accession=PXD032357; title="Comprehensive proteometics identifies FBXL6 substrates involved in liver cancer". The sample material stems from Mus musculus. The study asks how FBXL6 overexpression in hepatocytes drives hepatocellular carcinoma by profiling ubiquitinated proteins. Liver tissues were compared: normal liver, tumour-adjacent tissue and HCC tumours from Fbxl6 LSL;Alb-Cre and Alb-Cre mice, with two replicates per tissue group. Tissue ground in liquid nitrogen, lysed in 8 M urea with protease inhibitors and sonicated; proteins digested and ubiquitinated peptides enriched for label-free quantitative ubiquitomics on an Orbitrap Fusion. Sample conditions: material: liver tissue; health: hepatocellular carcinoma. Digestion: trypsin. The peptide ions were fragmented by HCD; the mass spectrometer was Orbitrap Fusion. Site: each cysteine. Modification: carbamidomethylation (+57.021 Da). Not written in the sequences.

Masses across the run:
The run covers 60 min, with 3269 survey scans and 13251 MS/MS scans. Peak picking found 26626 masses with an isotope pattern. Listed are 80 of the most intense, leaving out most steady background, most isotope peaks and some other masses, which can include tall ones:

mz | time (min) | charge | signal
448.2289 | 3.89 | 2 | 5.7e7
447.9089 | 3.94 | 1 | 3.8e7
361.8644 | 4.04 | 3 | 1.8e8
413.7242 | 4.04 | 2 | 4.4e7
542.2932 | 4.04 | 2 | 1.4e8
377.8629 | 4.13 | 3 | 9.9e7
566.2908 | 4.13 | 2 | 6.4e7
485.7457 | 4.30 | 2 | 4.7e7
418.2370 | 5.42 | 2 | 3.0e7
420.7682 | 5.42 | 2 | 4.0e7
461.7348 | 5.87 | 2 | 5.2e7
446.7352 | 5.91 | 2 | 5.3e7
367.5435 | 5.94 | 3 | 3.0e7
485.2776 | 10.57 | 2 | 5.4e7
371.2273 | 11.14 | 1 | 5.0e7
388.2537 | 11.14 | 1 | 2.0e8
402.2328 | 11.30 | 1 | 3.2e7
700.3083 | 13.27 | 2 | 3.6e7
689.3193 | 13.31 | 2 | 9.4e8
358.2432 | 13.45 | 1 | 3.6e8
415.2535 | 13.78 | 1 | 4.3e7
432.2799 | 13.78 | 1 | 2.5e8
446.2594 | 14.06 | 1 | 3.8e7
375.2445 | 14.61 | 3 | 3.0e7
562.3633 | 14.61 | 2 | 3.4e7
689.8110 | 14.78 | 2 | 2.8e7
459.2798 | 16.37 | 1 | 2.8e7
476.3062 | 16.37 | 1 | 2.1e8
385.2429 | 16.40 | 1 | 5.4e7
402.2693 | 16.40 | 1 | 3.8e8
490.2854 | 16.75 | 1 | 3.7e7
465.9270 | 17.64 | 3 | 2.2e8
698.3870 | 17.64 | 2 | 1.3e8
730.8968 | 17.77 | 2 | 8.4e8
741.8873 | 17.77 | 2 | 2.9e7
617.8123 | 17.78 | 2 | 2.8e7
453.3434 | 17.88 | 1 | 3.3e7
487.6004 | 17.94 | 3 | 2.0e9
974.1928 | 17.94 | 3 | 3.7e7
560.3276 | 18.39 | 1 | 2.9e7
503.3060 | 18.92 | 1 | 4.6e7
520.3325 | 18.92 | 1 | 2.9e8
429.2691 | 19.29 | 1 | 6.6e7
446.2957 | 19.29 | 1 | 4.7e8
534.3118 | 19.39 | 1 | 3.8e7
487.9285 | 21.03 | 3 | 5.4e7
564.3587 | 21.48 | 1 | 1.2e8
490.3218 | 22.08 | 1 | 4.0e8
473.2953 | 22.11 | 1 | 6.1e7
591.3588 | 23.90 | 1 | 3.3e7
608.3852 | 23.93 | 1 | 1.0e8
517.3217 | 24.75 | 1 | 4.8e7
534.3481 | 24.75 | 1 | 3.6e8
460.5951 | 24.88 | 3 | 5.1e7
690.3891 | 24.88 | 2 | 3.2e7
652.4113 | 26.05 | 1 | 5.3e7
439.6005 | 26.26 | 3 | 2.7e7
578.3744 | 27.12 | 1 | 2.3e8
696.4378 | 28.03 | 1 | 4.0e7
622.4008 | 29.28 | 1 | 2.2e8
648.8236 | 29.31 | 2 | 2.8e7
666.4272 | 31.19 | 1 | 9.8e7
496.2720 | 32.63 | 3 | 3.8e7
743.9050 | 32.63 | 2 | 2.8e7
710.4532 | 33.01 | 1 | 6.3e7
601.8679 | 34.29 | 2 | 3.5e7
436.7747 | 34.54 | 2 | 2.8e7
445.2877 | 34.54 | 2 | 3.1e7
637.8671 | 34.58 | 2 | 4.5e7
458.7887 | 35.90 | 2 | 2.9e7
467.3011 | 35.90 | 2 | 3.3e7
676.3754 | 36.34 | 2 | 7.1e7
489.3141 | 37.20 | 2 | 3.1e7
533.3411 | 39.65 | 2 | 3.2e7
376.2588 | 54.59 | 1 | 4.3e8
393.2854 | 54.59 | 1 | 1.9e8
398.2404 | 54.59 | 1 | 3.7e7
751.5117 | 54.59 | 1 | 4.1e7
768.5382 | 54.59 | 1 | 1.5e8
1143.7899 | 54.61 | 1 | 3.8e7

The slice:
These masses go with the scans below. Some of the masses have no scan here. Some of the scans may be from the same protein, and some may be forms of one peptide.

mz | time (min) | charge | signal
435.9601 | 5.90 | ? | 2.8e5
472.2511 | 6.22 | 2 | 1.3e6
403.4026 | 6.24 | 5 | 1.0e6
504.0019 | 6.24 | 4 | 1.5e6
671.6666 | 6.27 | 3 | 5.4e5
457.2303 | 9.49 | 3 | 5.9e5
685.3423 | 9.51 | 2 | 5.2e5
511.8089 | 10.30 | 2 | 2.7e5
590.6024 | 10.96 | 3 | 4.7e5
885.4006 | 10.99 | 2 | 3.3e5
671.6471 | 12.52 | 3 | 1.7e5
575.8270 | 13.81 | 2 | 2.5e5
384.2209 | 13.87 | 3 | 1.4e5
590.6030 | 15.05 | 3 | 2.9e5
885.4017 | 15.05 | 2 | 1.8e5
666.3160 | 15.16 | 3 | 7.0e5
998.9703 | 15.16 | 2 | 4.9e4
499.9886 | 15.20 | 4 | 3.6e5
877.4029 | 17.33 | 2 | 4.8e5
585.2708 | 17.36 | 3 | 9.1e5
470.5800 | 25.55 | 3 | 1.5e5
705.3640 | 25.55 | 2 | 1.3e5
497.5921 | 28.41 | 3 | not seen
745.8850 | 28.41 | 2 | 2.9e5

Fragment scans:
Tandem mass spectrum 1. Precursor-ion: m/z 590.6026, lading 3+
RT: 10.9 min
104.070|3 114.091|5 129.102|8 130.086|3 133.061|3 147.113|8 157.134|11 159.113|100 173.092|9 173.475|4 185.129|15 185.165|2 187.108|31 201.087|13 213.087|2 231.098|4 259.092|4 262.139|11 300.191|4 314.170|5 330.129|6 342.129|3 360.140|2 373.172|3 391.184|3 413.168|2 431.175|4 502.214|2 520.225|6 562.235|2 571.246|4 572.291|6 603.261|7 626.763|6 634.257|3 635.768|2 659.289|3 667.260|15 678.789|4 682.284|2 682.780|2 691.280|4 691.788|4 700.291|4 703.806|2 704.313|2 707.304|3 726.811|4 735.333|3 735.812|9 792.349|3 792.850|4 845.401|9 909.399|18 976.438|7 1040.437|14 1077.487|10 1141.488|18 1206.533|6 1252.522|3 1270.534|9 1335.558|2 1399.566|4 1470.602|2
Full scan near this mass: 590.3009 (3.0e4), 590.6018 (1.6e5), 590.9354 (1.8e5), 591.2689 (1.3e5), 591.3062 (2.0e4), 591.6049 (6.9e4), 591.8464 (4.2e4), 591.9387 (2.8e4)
Assigned peaks:
y1 147.113
y2 262.139
y3 391.184
y4 520.225
y5 667.260
y6 909.399
y7 1040.437
y8 1141.488
y8++ 571.246
y9 1270.534
y9++ 635.768
y10 1399.566
y10++ 700.291
y11 1470.602
y11++ 735.812
y12++ 792.349
b2 187.108
b3 300.191
y1-H2O 129.102
y1-NH3 130.086
y3-H2O 373.172
y4-H2O 502.214
y5-CH4SO 603.261
y6-CH4SO 845.401
y7-CH4SO 976.438
y8-CH4SO 1077.487
y8-H2O++ 562.235
y9-CH4SO 1206.533
y9-H2O 1252.522
y9-H2O++ 626.763
y10-H2O++ 691.280
y11-CH4SO++ 703.806
a2 159.113
int IA-CO 157.134
int AE-CO 173.092
int IA 185.129
int AE 201.087
int ET-H2O 213.087
int ET 231.098
int EE 259.092
int IAE 314.170
int AEE 330.129
int EET-H2O 342.129
int EET 360.140
int AEET 431.175
y10-H2O++ isotope 691.788
y11-CH4SO++ isotope 704.313
y12++ isotope 792.850
Rank 1: SVIAEETMK(gg)M(ox)EEDK
Certainty: 99%

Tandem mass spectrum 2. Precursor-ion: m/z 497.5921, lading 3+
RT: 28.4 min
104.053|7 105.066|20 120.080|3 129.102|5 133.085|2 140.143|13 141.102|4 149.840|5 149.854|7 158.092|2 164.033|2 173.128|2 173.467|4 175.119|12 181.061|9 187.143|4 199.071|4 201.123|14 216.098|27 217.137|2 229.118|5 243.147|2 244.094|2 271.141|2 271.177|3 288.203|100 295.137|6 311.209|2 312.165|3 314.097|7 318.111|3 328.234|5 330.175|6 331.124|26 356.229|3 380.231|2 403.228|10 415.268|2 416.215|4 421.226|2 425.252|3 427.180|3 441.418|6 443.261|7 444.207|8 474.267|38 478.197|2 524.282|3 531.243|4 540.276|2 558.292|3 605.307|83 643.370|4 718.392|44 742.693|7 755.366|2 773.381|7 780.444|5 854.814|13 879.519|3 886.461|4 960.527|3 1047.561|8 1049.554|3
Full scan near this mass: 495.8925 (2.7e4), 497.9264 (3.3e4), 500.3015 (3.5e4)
Assigned peaks:
y1 175.119
y2 288.203
y3 403.228
y4 474.267
y5 605.307
y6 718.392
y7 960.527
y8 1047.561
y8++ 524.282
b2 216.098
b3 331.124
b4 444.207
b5 531.243
b6 773.381
b7 886.461
y1-NH3 158.092
y2-NH3 271.177
b2-NH3 199.071
b3-NH3 314.097
b4-NH3 427.180
b6-H2O 755.366
a4 416.215
int LS-CO 173.128
int LS 201.123
int DL 229.118
int QD 244.094
int SK(gg)-H2O 312.165
int MAD 318.111
int K(gg)I-CO 328.234
int SK(gg) 330.175
int K(gg)I 356.229
int LSK(gg)-H2O 425.252
int LSK(gg) 443.261
imm M 104.053
Rank 1: SQDLSK(gg)IMADIR
Certainty: 99%

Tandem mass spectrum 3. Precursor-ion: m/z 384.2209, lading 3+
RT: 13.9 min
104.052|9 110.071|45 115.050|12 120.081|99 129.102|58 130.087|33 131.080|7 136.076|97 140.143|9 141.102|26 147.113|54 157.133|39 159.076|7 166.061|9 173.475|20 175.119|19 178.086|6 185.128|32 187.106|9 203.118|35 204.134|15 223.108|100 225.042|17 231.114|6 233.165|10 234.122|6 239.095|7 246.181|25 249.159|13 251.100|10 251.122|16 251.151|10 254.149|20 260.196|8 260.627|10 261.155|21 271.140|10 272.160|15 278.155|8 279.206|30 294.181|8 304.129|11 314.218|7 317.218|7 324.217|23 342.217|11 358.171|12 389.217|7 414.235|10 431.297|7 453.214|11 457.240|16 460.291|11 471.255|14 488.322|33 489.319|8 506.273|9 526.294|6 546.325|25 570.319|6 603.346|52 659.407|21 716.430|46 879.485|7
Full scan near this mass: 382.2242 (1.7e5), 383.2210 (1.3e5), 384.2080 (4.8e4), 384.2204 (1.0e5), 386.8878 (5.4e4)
Assigned peaks:
y1 147.113
y2 246.181
y3 488.322
y4 603.346
y5 716.430
y6 879.485
b2 185.128
b3 272.160
y1-H2O 129.102
y1-NH3 130.087
b3-H2O 254.149
a2 157.133
int DK(gg)V 457.240
int LDK(gg) 471.255
imm Y 136.076
Rank 1: LASYLDK(gg)VK
Certainty: 99%

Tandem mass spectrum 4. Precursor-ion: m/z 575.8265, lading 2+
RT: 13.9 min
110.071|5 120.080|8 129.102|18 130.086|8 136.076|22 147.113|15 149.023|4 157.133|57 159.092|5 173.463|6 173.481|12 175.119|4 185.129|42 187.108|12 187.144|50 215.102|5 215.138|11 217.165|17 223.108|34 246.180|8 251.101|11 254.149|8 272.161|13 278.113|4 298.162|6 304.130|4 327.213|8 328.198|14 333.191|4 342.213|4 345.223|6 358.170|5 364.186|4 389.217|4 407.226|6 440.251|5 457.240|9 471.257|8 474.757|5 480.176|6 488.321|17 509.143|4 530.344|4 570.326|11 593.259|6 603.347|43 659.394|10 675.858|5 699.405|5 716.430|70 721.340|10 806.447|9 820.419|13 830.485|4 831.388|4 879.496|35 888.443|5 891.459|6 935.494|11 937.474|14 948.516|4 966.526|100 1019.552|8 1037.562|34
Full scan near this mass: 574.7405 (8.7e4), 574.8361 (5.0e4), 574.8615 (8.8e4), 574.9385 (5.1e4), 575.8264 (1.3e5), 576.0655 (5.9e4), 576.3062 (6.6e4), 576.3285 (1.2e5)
The same neutral mass as scan 3, at another charge and at about the same time. The peaks in common include that scan's b2, b3, y1, y2, y3, y4, y5 and y6.
Assigned peaks:
y1 147.113
y2 246.180
y3 488.321
y4 603.347
y5 716.430
y6 879.496
y6++ 440.251
y7 966.526
y8 1037.562
b2 185.129
b3 272.161
y1-H2O 129.102
y1-NH3 130.086
y5-NH3 699.405
y7-H2O 948.516
y7-H2O++ 474.757
y8-H2O 1019.552
b3-H2O 254.149
b7-NH3 888.443
a2 157.133
int SY-CO 223.108
int SY 251.101
int K(gg)V 342.213
int DK(gg) 358.170
int SYL 364.186
int DK(gg)V 457.240
int LDK(gg) 471.257
int LDK(gg)V 570.326
imm Y 136.076
Rank 1: LASYLDK(gg)VK
Certainty: 99%

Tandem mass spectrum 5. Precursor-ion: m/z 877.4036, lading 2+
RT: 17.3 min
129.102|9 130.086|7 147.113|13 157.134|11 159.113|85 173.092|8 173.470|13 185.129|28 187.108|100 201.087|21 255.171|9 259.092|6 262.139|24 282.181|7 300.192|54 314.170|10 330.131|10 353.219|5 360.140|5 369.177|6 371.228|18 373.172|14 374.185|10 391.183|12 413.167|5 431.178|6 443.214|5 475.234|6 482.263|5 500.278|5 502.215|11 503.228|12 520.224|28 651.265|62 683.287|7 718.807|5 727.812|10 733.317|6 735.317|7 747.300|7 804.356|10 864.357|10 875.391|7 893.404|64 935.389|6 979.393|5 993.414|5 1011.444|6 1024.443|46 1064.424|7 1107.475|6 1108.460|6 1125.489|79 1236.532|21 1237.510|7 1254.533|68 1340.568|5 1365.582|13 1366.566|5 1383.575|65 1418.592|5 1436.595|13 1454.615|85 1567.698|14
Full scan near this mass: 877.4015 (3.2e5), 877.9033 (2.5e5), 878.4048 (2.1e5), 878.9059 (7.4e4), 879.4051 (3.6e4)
Relative to scan 1, this peptide measures about 15.99 Da lighter. Shared peaks include that scan's b2, b3, y1, y2, y3 and y4. Moved by the same mass: scan 1's y5 to 651.265, y6 to 893.404, y7 to 1024.443, y8 to 1125.489, y9 to 1254.533.
Assigned peaks:
y1 147.113
y2 262.139
y3 391.183
y4 520.224
y5 651.265
y6 893.404
y7 1024.443
y8 1125.489
y9 1254.533
y10 1383.575
y11 1454.615
y11++ 727.812
y12 1567.698
b2 187.108
b3 300.192
b4 371.228
b13++ 804.356
y1-H2O 129.102
y1-NH3 130.086
y3-H2O 373.172
y4-H2O 502.215
y6-H2O 875.391
y8-H2O 1107.475
y8-NH3 1108.460
y9-H2O 1236.532
y9-NH3 1237.510
y10-H2O++ 683.287
y11-H2O 1436.595
y11-H2O++ 718.807
b3-H2O 282.181
b4-H2O 353.219
b5-H2O 482.263
a2 159.113
int IA-CO 157.134
int AE-CO 173.092
int IA 185.129
int AE 201.087
int EE 259.092
int IAE 314.170
int AEE 330.131
int EET 360.140
int MK(gg) 374.185
int AEET 431.178
int IAEE 443.214
int TMK(gg) 475.234
int K(gg)ME 503.228
Rank 1: SVIAEETMK(gg)MEEDK
Certainty: 99%

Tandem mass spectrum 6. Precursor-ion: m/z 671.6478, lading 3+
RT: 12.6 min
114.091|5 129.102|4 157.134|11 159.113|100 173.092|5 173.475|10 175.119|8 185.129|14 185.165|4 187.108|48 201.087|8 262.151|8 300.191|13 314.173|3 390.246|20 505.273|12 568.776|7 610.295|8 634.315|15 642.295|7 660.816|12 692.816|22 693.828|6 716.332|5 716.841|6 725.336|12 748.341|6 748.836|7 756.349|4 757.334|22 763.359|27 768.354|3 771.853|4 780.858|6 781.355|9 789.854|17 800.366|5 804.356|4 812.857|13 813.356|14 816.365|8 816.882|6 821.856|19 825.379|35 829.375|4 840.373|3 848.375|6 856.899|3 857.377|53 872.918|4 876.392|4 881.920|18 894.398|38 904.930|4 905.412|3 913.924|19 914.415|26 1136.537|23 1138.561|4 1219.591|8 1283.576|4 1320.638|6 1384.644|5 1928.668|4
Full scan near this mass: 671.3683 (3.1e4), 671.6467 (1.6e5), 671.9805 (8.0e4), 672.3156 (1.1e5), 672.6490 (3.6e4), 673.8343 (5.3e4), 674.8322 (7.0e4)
Relative to scan 1, this peptide measures about 243.14 Da heavier. The peaks in common include scan 1's b2 and b3. Moved by the same mass: scan 1's y1 to 390.246 (y3 here), y2 to 505.273 (y4 here), y3 to 634.315 (y5 here), y4 to 763.359 (y6 here), y7 to 1283.576 (y9 here).
Assigned peaks:
y1 175.119
y2 262.151
y3 390.246
y4 505.273
y5 634.315
y6 763.359
y7 894.398
y8 1136.537
y8++ 568.776
y9 1283.576
y9++ 642.295
y10++ 692.816
y11++ 757.334
y12++ 821.856
y13++ 857.377
y14++ 913.924
b2 187.108
b3 300.191
b14++ 876.392
y9-CH4SO++ 610.295
y10-CH4SO++ 660.816
y11-CH4SO++ 725.336
y12-CH4SO++ 789.854
y12-H2O++ 812.857
y13-CH4SO++ 825.379
y13-H2O++ 848.375
y14-CH4SO++ 881.920
y14-NH3++ 905.412
a2 159.113
int IA-CO 157.134
int AE-CO 173.092
int IA 185.129
int AE 201.087
int IAE 314.173
y12-H2O++ isotope 813.356
Rank 1: SVIAEETM(ox)K(gg)MEEDKSR
Certainty: 99%

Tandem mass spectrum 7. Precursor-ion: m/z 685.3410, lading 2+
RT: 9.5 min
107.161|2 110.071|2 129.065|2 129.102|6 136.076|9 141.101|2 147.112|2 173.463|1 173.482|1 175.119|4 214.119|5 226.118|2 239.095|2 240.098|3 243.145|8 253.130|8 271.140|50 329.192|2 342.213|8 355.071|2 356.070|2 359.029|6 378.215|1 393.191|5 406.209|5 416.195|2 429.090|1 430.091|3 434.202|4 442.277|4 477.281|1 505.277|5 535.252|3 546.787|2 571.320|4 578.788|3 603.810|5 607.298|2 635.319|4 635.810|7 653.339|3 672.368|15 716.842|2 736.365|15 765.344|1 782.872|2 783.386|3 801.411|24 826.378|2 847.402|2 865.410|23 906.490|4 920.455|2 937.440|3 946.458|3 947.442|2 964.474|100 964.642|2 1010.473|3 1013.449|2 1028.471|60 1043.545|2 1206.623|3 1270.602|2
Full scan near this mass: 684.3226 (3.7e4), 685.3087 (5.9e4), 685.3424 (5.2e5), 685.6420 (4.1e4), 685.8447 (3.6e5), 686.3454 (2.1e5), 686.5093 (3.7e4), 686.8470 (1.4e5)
Assigned peaks:
y1 175.119
y3 393.191
y5 635.319
y6 736.365
y7 865.410
y8 1028.471
y9 1270.602
y9++ 635.810
b2 342.213
b3 505.277
y3-CH4SO 329.192
y4-CH4SO 442.277
y5-CH4SO 571.320
y6-CH4SO 672.368
y7-CH4SO 801.411
y7-H2O 847.402
y8-CH4SO 964.474
y9-CH4SO++ 603.810
a3 477.281
prec-CH4SO++ 653.339
int K(gg)YE 535.252
imm Y 136.076
Rank 1: VK(gg)YETELAM(ox)R
Certainty: 99%

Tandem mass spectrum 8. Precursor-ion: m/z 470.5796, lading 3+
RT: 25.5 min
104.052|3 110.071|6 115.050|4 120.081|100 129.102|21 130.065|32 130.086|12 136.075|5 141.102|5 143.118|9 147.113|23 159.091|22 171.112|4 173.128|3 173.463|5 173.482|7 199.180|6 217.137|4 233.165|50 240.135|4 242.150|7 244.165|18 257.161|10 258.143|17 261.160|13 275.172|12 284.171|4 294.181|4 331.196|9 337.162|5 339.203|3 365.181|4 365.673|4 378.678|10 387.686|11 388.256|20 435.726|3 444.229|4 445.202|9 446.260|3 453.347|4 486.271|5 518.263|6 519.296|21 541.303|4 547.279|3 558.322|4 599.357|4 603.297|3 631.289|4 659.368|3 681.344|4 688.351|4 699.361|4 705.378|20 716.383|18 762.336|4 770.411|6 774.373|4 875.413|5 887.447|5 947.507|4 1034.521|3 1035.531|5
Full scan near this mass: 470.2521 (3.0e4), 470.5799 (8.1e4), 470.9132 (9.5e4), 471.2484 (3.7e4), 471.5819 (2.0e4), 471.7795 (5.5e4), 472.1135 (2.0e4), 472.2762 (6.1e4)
Assigned peaks:
y1 147.113
y2 275.172
y3 388.256
y4 519.296
y5 705.378
y6 947.507
b2 261.160
y1-H2O 129.102
y1-NH3 130.086
y2-H2O 257.161
y2-NH3 258.143
y5-NH3 688.351
a2 233.165
int LQ 242.150
int SDK(gg) 445.202
imm M 104.052
imm F 120.081
imm W 159.091
Rank 1: FLSDK(gg)WMLQK
Certainty: 99%

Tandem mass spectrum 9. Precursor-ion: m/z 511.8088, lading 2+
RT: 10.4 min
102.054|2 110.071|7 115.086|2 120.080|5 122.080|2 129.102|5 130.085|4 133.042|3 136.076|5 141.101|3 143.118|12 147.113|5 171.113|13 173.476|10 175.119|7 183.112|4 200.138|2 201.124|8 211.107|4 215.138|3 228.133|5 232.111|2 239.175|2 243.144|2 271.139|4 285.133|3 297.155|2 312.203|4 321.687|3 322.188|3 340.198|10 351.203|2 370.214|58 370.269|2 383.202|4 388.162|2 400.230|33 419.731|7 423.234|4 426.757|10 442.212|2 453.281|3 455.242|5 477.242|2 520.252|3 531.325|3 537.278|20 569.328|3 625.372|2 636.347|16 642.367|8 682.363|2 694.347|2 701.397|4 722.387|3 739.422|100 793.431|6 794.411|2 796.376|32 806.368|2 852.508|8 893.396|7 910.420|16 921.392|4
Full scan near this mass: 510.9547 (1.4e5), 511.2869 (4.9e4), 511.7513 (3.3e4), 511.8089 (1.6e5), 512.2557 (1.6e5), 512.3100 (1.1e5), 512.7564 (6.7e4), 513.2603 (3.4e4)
Assigned peaks:
y1 175.119
y4 400.230
y5 642.367
y5++ 321.687
y6 739.422
y6++ 370.214
y7 852.508
y7++ 426.757
b2 171.113
y4-NH3 383.202
y6-NH3 722.387
a2 143.118
int PK(gg)-CO 312.203
int PK(gg) 340.198
int LPK(gg) 453.281
Rank 1: GLLPK(gg)PGAR
Certainty: 99%

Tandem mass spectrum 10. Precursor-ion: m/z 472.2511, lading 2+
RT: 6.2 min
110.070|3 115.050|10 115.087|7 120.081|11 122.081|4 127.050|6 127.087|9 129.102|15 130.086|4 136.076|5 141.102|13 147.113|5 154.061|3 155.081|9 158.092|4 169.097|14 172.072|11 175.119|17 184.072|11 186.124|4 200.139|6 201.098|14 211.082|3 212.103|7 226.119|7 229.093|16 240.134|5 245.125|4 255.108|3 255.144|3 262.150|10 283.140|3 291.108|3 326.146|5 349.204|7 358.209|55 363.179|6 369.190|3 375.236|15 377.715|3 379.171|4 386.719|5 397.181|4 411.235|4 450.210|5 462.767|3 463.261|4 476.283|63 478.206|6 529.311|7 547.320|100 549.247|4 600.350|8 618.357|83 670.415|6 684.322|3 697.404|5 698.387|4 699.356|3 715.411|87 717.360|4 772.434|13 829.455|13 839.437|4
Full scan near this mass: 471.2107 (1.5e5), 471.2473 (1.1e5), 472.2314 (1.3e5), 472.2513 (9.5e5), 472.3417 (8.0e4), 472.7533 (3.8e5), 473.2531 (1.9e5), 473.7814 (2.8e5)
Assigned peaks:
y1 175.119
y2 262.150
y3 375.236
y4 476.283
y5 547.320
y6 618.357
y7 715.411
y7++ 358.209
y8 772.434
y8++ 386.719
y9 829.455
b2 115.050
b3 172.072
b4 229.093
b5 326.146
b6 397.181
y1-NH3 158.092
y2-NH3 245.125
y5-H2O 529.311
y6-H2O 600.350
y7-H2O 697.404
y7-NH3 698.387
y7-H2O++ 349.204
y8-H2O++ 377.715
b3-H2O 154.061
b4-H2O 211.082
b6-H2O 379.171
b7-H2O 450.210
a4 201.098
a6 369.190
int GP-CO 127.087
int PA-CO 141.102
int GP 155.081
int PA 169.097
int GGP 212.103
int GPA 226.119
int PAA 240.134
int GGPA 283.140
Rank 1: GGGGPAATLSR
Certainty: 99%

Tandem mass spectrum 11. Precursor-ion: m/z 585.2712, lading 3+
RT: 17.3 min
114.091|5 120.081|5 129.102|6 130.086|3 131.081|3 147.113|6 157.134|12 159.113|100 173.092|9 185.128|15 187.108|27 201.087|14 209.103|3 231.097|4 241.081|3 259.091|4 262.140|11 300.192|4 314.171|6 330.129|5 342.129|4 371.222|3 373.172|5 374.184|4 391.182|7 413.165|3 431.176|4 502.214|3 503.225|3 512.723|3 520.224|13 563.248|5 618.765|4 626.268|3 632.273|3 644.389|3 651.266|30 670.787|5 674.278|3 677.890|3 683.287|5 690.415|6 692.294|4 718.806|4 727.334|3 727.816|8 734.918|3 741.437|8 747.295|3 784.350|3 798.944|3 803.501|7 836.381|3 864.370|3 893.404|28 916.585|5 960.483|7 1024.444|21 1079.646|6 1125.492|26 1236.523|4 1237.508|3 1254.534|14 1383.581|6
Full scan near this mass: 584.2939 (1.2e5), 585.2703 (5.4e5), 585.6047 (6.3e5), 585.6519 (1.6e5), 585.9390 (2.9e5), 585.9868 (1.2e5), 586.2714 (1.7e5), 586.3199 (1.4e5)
Same neutral mass as scan 5, in a different charge state and at about the same time. Shared peaks include scan 5's y4, y5, y6, y7, y8, y9, y10 and y11++.
Assigned peaks:
y1 147.113
y2 262.140
y3 391.182
y4 520.224
y5 651.266
y6 893.404
y7 1024.444
y7++ 512.723
y8 1125.492
y8++ 563.248
y9 1254.534
y10 1383.581
y10++ 692.294
y11++ 727.816
y12++ 784.350
b2 187.108
b3 300.192
y1-H2O 129.102
y1-NH3 130.086
y3-H2O 373.172
y4-H2O 502.214
y9-H2O 1236.523
y9-NH3 1237.508
y9-H2O++ 618.765
y10-H2O++ 683.287
y11-H2O++ 718.806
a2 159.113
int IA-CO 157.134
int AE-CO 173.092
int IA 185.128
int AE 201.087
int ET 231.097
int EE-H2O 241.081
int EE 259.091
int IAE 314.171
int AEE 330.129
int MK(gg) 374.184
int AEET 431.176
int K(gg)ME 503.225
int K(gg)MEE 632.273
Rank 1: SVIAEETMK(gg)MEEDK
Certainty: 99%

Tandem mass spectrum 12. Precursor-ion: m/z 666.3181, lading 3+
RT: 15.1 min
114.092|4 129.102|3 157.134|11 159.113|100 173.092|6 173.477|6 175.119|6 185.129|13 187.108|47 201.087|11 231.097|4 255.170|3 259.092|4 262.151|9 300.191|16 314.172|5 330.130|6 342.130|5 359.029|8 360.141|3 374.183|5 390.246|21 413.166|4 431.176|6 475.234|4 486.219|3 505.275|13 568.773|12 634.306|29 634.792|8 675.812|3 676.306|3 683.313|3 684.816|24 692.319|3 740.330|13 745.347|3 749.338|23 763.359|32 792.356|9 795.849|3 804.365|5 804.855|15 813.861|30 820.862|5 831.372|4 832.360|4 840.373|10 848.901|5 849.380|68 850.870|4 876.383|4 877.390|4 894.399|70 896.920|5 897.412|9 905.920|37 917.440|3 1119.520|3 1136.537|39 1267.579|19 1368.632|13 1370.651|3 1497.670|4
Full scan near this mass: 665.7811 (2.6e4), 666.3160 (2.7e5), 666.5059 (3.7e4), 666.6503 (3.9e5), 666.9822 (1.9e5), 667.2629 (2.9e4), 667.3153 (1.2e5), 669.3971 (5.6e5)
Compared with scan 6, the neutral mass is about 15.99 Da lighter. Shared peaks include scan 6's y1, y2, y3, y4, y6, y7, y8 and y8++. Shifted by that mass, divided by the ion's charge: that scan's y9 to 1267.579, y10++ to 684.816, y11++ to 749.338, y12++ to 813.861, y13++ to 849.380.
Assigned peaks:
y1 175.119
y2 262.151
y3 390.246
y4 505.275
y6 763.359
y7 894.399
y8 1136.537
y8++ 568.773
y9 1267.579
y10 1368.632
y10++ 684.816
y11 1497.670
y11++ 749.338
y12++ 813.861
y13++ 849.380
y14++ 905.920
b2 187.108
b3 300.191
y6-H2O 745.347
y7-H2O 876.383
y8-NH3 1119.520
y10-H2O++ 675.812
y10-NH3++ 676.306
y11-H2O++ 740.330
y12-H2O++ 804.855
y13-H2O++ 840.373
y14-H2O++ 896.920
y14-NH3++ 897.412
a2 159.113
int IA-CO 157.134
int AE-CO 173.092
int IA 185.129
int AE 201.087
int ET 231.097
int EE 259.092
int IAE 314.172
int AEE 330.130
int EET-H2O 342.130
int EET 360.141
int AEET 431.176
int TMK(gg) 475.234
y7-H2O isotope 877.390
Rank 1: SVIAEETMK(gg)MEEDKSR
Certainty: 99%

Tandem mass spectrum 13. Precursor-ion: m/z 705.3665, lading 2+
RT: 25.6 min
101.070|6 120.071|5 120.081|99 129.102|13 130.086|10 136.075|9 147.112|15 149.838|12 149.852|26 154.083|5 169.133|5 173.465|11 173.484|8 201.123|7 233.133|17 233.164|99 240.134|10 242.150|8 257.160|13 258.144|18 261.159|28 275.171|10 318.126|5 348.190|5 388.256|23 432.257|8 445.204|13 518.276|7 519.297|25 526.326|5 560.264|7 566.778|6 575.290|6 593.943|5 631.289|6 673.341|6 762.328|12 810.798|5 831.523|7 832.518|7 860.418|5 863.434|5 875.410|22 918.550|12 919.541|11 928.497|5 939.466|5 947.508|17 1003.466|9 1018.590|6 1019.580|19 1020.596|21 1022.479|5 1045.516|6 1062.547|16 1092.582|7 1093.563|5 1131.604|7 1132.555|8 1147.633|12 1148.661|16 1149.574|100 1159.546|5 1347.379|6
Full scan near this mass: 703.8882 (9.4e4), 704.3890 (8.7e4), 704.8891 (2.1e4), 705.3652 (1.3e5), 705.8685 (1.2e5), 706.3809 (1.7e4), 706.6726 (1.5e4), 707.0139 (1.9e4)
Same neutral mass as scan 8, in a different charge state and at about the same time. Recurring here: that scan's b2, y1, y2, y3, y4 and y6.
Assigned peaks:
y1 147.112
y2 275.171
y3 388.256
y4 519.297
y6 947.508
y7 1062.547
y8 1149.574
y8++ 575.290
b2 261.159
b3 348.190
b7 1022.479
y1-H2O 129.102
y1-NH3 130.086
y2-H2O 257.160
y2-NH3 258.144
y7-NH3 1045.516
y8-NH3 1132.555
y8-NH3++ 566.778
b4-H2O 445.204
a2 233.164
int LS 201.123
int LQ 242.150
int WM 318.126
int K(gg)WM 560.264
imm Q 101.070
imm F 120.081
Rank 1: FLSDK(gg)WMLQK
Certainty: 99%

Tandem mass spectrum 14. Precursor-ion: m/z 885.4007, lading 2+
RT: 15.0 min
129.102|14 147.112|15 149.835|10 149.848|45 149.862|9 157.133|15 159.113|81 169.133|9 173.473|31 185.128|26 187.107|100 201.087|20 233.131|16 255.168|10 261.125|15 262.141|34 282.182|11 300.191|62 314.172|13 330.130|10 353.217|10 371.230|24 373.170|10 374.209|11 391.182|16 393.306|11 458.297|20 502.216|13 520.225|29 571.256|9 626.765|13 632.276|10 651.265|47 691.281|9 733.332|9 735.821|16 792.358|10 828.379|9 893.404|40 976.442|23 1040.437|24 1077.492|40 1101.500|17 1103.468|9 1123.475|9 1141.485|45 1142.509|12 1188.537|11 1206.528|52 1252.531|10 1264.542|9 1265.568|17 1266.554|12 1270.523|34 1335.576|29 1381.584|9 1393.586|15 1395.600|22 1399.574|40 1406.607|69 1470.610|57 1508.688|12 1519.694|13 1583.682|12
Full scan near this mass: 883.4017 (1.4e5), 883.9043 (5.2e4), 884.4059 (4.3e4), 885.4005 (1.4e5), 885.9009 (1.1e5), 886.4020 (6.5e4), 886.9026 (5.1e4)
Same neutral mass as scan 1, in a different charge state, but 4 min later. A modification may sit on another residue here, which would move the fragments between the two sites. The peaks in common include that scan's y3, y4, y7, y8, y9, y10, y11 and y12++.
Assigned peaks:
y1 147.112
y2 262.141
y3 391.182
y4 520.225
y5 651.265
y6 893.404
y7 1040.437
y8 1141.485
y9 1270.523
y10 1399.574
y11 1470.610
y12 1583.682
y12++ 792.358
b2 187.107
b3 300.191
b4 371.230
y1-H2O 129.102
y3-H2O 373.170
y4-H2O 502.216
y7-CH4SO 976.442
y8-CH4SO 1077.492
y8-H2O 1123.475
y9-CH4SO 1206.528
y9-H2O 1252.531
y9-H2O++ 626.765
y10-CH4SO 1335.576
y10-H2O++ 691.281
y11-CH4SO 1406.607
y12-CH4SO 1519.694
b3-H2O 282.182
b4-H2O 353.217
a2 159.113
int IA-CO 157.133
int IA 185.128
int AE 201.087
int IAE 314.172
int AEE 330.130
Rank 1: SVIAEETM(ox)K(gg)MEEDK
Certainty: 99%

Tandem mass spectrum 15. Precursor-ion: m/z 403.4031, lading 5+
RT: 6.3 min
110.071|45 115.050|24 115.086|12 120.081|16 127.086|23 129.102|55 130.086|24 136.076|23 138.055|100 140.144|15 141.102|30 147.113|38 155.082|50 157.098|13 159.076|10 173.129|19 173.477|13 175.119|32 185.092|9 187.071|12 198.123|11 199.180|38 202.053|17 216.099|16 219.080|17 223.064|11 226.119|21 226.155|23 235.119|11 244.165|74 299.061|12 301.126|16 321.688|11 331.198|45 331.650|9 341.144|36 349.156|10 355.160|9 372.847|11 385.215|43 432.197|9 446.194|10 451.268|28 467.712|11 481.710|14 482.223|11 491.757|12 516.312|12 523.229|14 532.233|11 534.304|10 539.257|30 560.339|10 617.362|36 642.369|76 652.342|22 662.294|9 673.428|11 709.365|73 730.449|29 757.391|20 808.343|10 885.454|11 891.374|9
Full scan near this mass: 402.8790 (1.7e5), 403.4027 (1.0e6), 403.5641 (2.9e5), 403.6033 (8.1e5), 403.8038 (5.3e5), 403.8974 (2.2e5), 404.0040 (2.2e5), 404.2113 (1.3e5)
Assigned peaks:
y1 147.113
y2 244.165
y3 331.198
b2 219.080
y1-H2O 129.102
y1-NH3 130.086
y2-H2O 226.155
y3-H2O++ 157.098
b2-CH4SO 155.082
b3-CH4SO 226.119
b4-CH4SO 341.144
b7-CH4SO 662.294
imm H 110.071
imm Y 136.076
Rank 1: AM(ox)ADSPHYHTVLTK(gg)SPK
Certainty: 90%

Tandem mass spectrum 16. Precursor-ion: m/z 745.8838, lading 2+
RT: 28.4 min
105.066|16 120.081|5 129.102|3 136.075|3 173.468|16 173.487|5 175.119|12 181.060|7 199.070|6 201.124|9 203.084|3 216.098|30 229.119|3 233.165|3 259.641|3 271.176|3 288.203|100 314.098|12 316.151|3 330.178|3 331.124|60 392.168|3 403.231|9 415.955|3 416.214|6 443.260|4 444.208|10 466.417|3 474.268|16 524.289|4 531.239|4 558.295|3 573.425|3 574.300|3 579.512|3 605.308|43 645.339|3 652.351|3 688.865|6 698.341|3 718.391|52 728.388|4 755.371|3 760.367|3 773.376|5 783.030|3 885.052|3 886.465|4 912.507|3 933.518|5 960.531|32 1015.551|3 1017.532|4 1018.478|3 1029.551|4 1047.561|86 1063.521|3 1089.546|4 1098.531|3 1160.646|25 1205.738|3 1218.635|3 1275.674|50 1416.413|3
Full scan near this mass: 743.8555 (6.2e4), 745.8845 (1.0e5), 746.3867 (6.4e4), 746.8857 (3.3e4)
The same neutral mass as scan 2, in a different charge state and at about the same time. Recurring here: that scan's y2, y3, y4, y5, y6, y7, y8 and y8++.
Assigned peaks:
y1 175.119
y2 288.203
y3 403.231
y4 474.268
y5 605.308
y6 718.391
y7 960.531
y8 1047.561
y8++ 524.289
y9 1160.646
y10 1275.674
b2 216.098
b3 331.124
b4 444.208
b5 531.239
b6 773.376
b7 886.465
y2-NH3 271.176
y8-H2O 1029.551
b2-NH3 199.070
b3-NH3 314.098
b6-H2O 755.371
a4 416.214
int LS 201.124
int MA 203.084
int DL 229.119
int DLS 316.151
int SK(gg) 330.178
int LSK(gg) 443.260
int SK(gg)IM 574.300
Rank 1: SQDLSK(gg)IMADIR
Certainty: 99%

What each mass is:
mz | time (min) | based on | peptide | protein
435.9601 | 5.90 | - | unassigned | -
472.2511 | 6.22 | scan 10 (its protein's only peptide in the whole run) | GGGGPAATLSR | Arvcf (rests on one peptide)
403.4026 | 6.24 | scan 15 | AM(ox)ADSPHYHTVLTK(gg)SPK | Cbs
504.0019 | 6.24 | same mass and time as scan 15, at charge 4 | AM(ox)ADSPHYHTVLTK(gg)SPK | Cbs
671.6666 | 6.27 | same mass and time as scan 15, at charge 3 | AM(ox)ADSPHYHTVLTK(gg)SPK | Cbs
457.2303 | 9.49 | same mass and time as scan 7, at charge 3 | VK(gg)YETELAM(ox)R | Krt18 (or a close relative)
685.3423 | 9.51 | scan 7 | VK(gg)YETELAM(ox)R | Krt18 (or a close relative)
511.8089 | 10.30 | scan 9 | GLLPK(gg)PGAR | Slco2a1
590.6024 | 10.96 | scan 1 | SVIAEETMK(gg)M(ox)EEDK | Slco2a1
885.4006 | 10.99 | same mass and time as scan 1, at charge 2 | SVIAEETMK(gg)M(ox)EEDK | Slco2a1
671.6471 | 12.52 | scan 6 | SVIAEETM(ox)K(gg)MEEDKSR | Slco2a1
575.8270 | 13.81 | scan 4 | LASYLDK(gg)VK | Krt18 (or a close relative)
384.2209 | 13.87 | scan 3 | LASYLDK(gg)VK | Krt18 (or a close relative)
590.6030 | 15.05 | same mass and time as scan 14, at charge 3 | SVIAEETM(ox)K(gg)MEEDK | Slco2a1
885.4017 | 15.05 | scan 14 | SVIAEETM(ox)K(gg)MEEDK | Slco2a1
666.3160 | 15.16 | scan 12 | SVIAEETMK(gg)MEEDKSR | Slco2a1
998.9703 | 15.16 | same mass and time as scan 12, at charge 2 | SVIAEETMK(gg)MEEDKSR | Slco2a1
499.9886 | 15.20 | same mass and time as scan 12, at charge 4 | SVIAEETMK(gg)MEEDKSR | Slco2a1
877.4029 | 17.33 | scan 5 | SVIAEETMK(gg)MEEDK | Slco2a1
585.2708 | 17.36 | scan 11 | SVIAEETMK(gg)MEEDK | Slco2a1
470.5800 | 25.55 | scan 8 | FLSDK(gg)WMLQK | Cbs
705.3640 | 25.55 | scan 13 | FLSDK(gg)WMLQK | Cbs
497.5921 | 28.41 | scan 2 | SQDLSK(gg)IMADIR | Krt18 (or a close relative)
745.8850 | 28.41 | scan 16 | SQDLSK(gg)IMADIR | Krt18 (or a close relative)

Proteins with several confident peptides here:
- Scans 1, 5, 6, 9, 11, 12 and 14: 3 peptides of Solute carrier organic anion transporter family member 2A1 (Slco2a1, Q9EPT5). These scans cover residues 2-10 and 289-304 of its 643 residues.
- Scans 2, 3, 4, 7 and 16: 3 peptides of Keratin, type I cytoskeletal 18 (Krt18, P05784). These scans cover residues 83-91, 159-168 and 235-246 of its 423 residues.
- Scans 8, 13 and 15: 2 peptides of Cystathionine beta-synthase (Cbs, Q91WT9). These scans cover residues 56-72 and 382-391 of its 561 residues.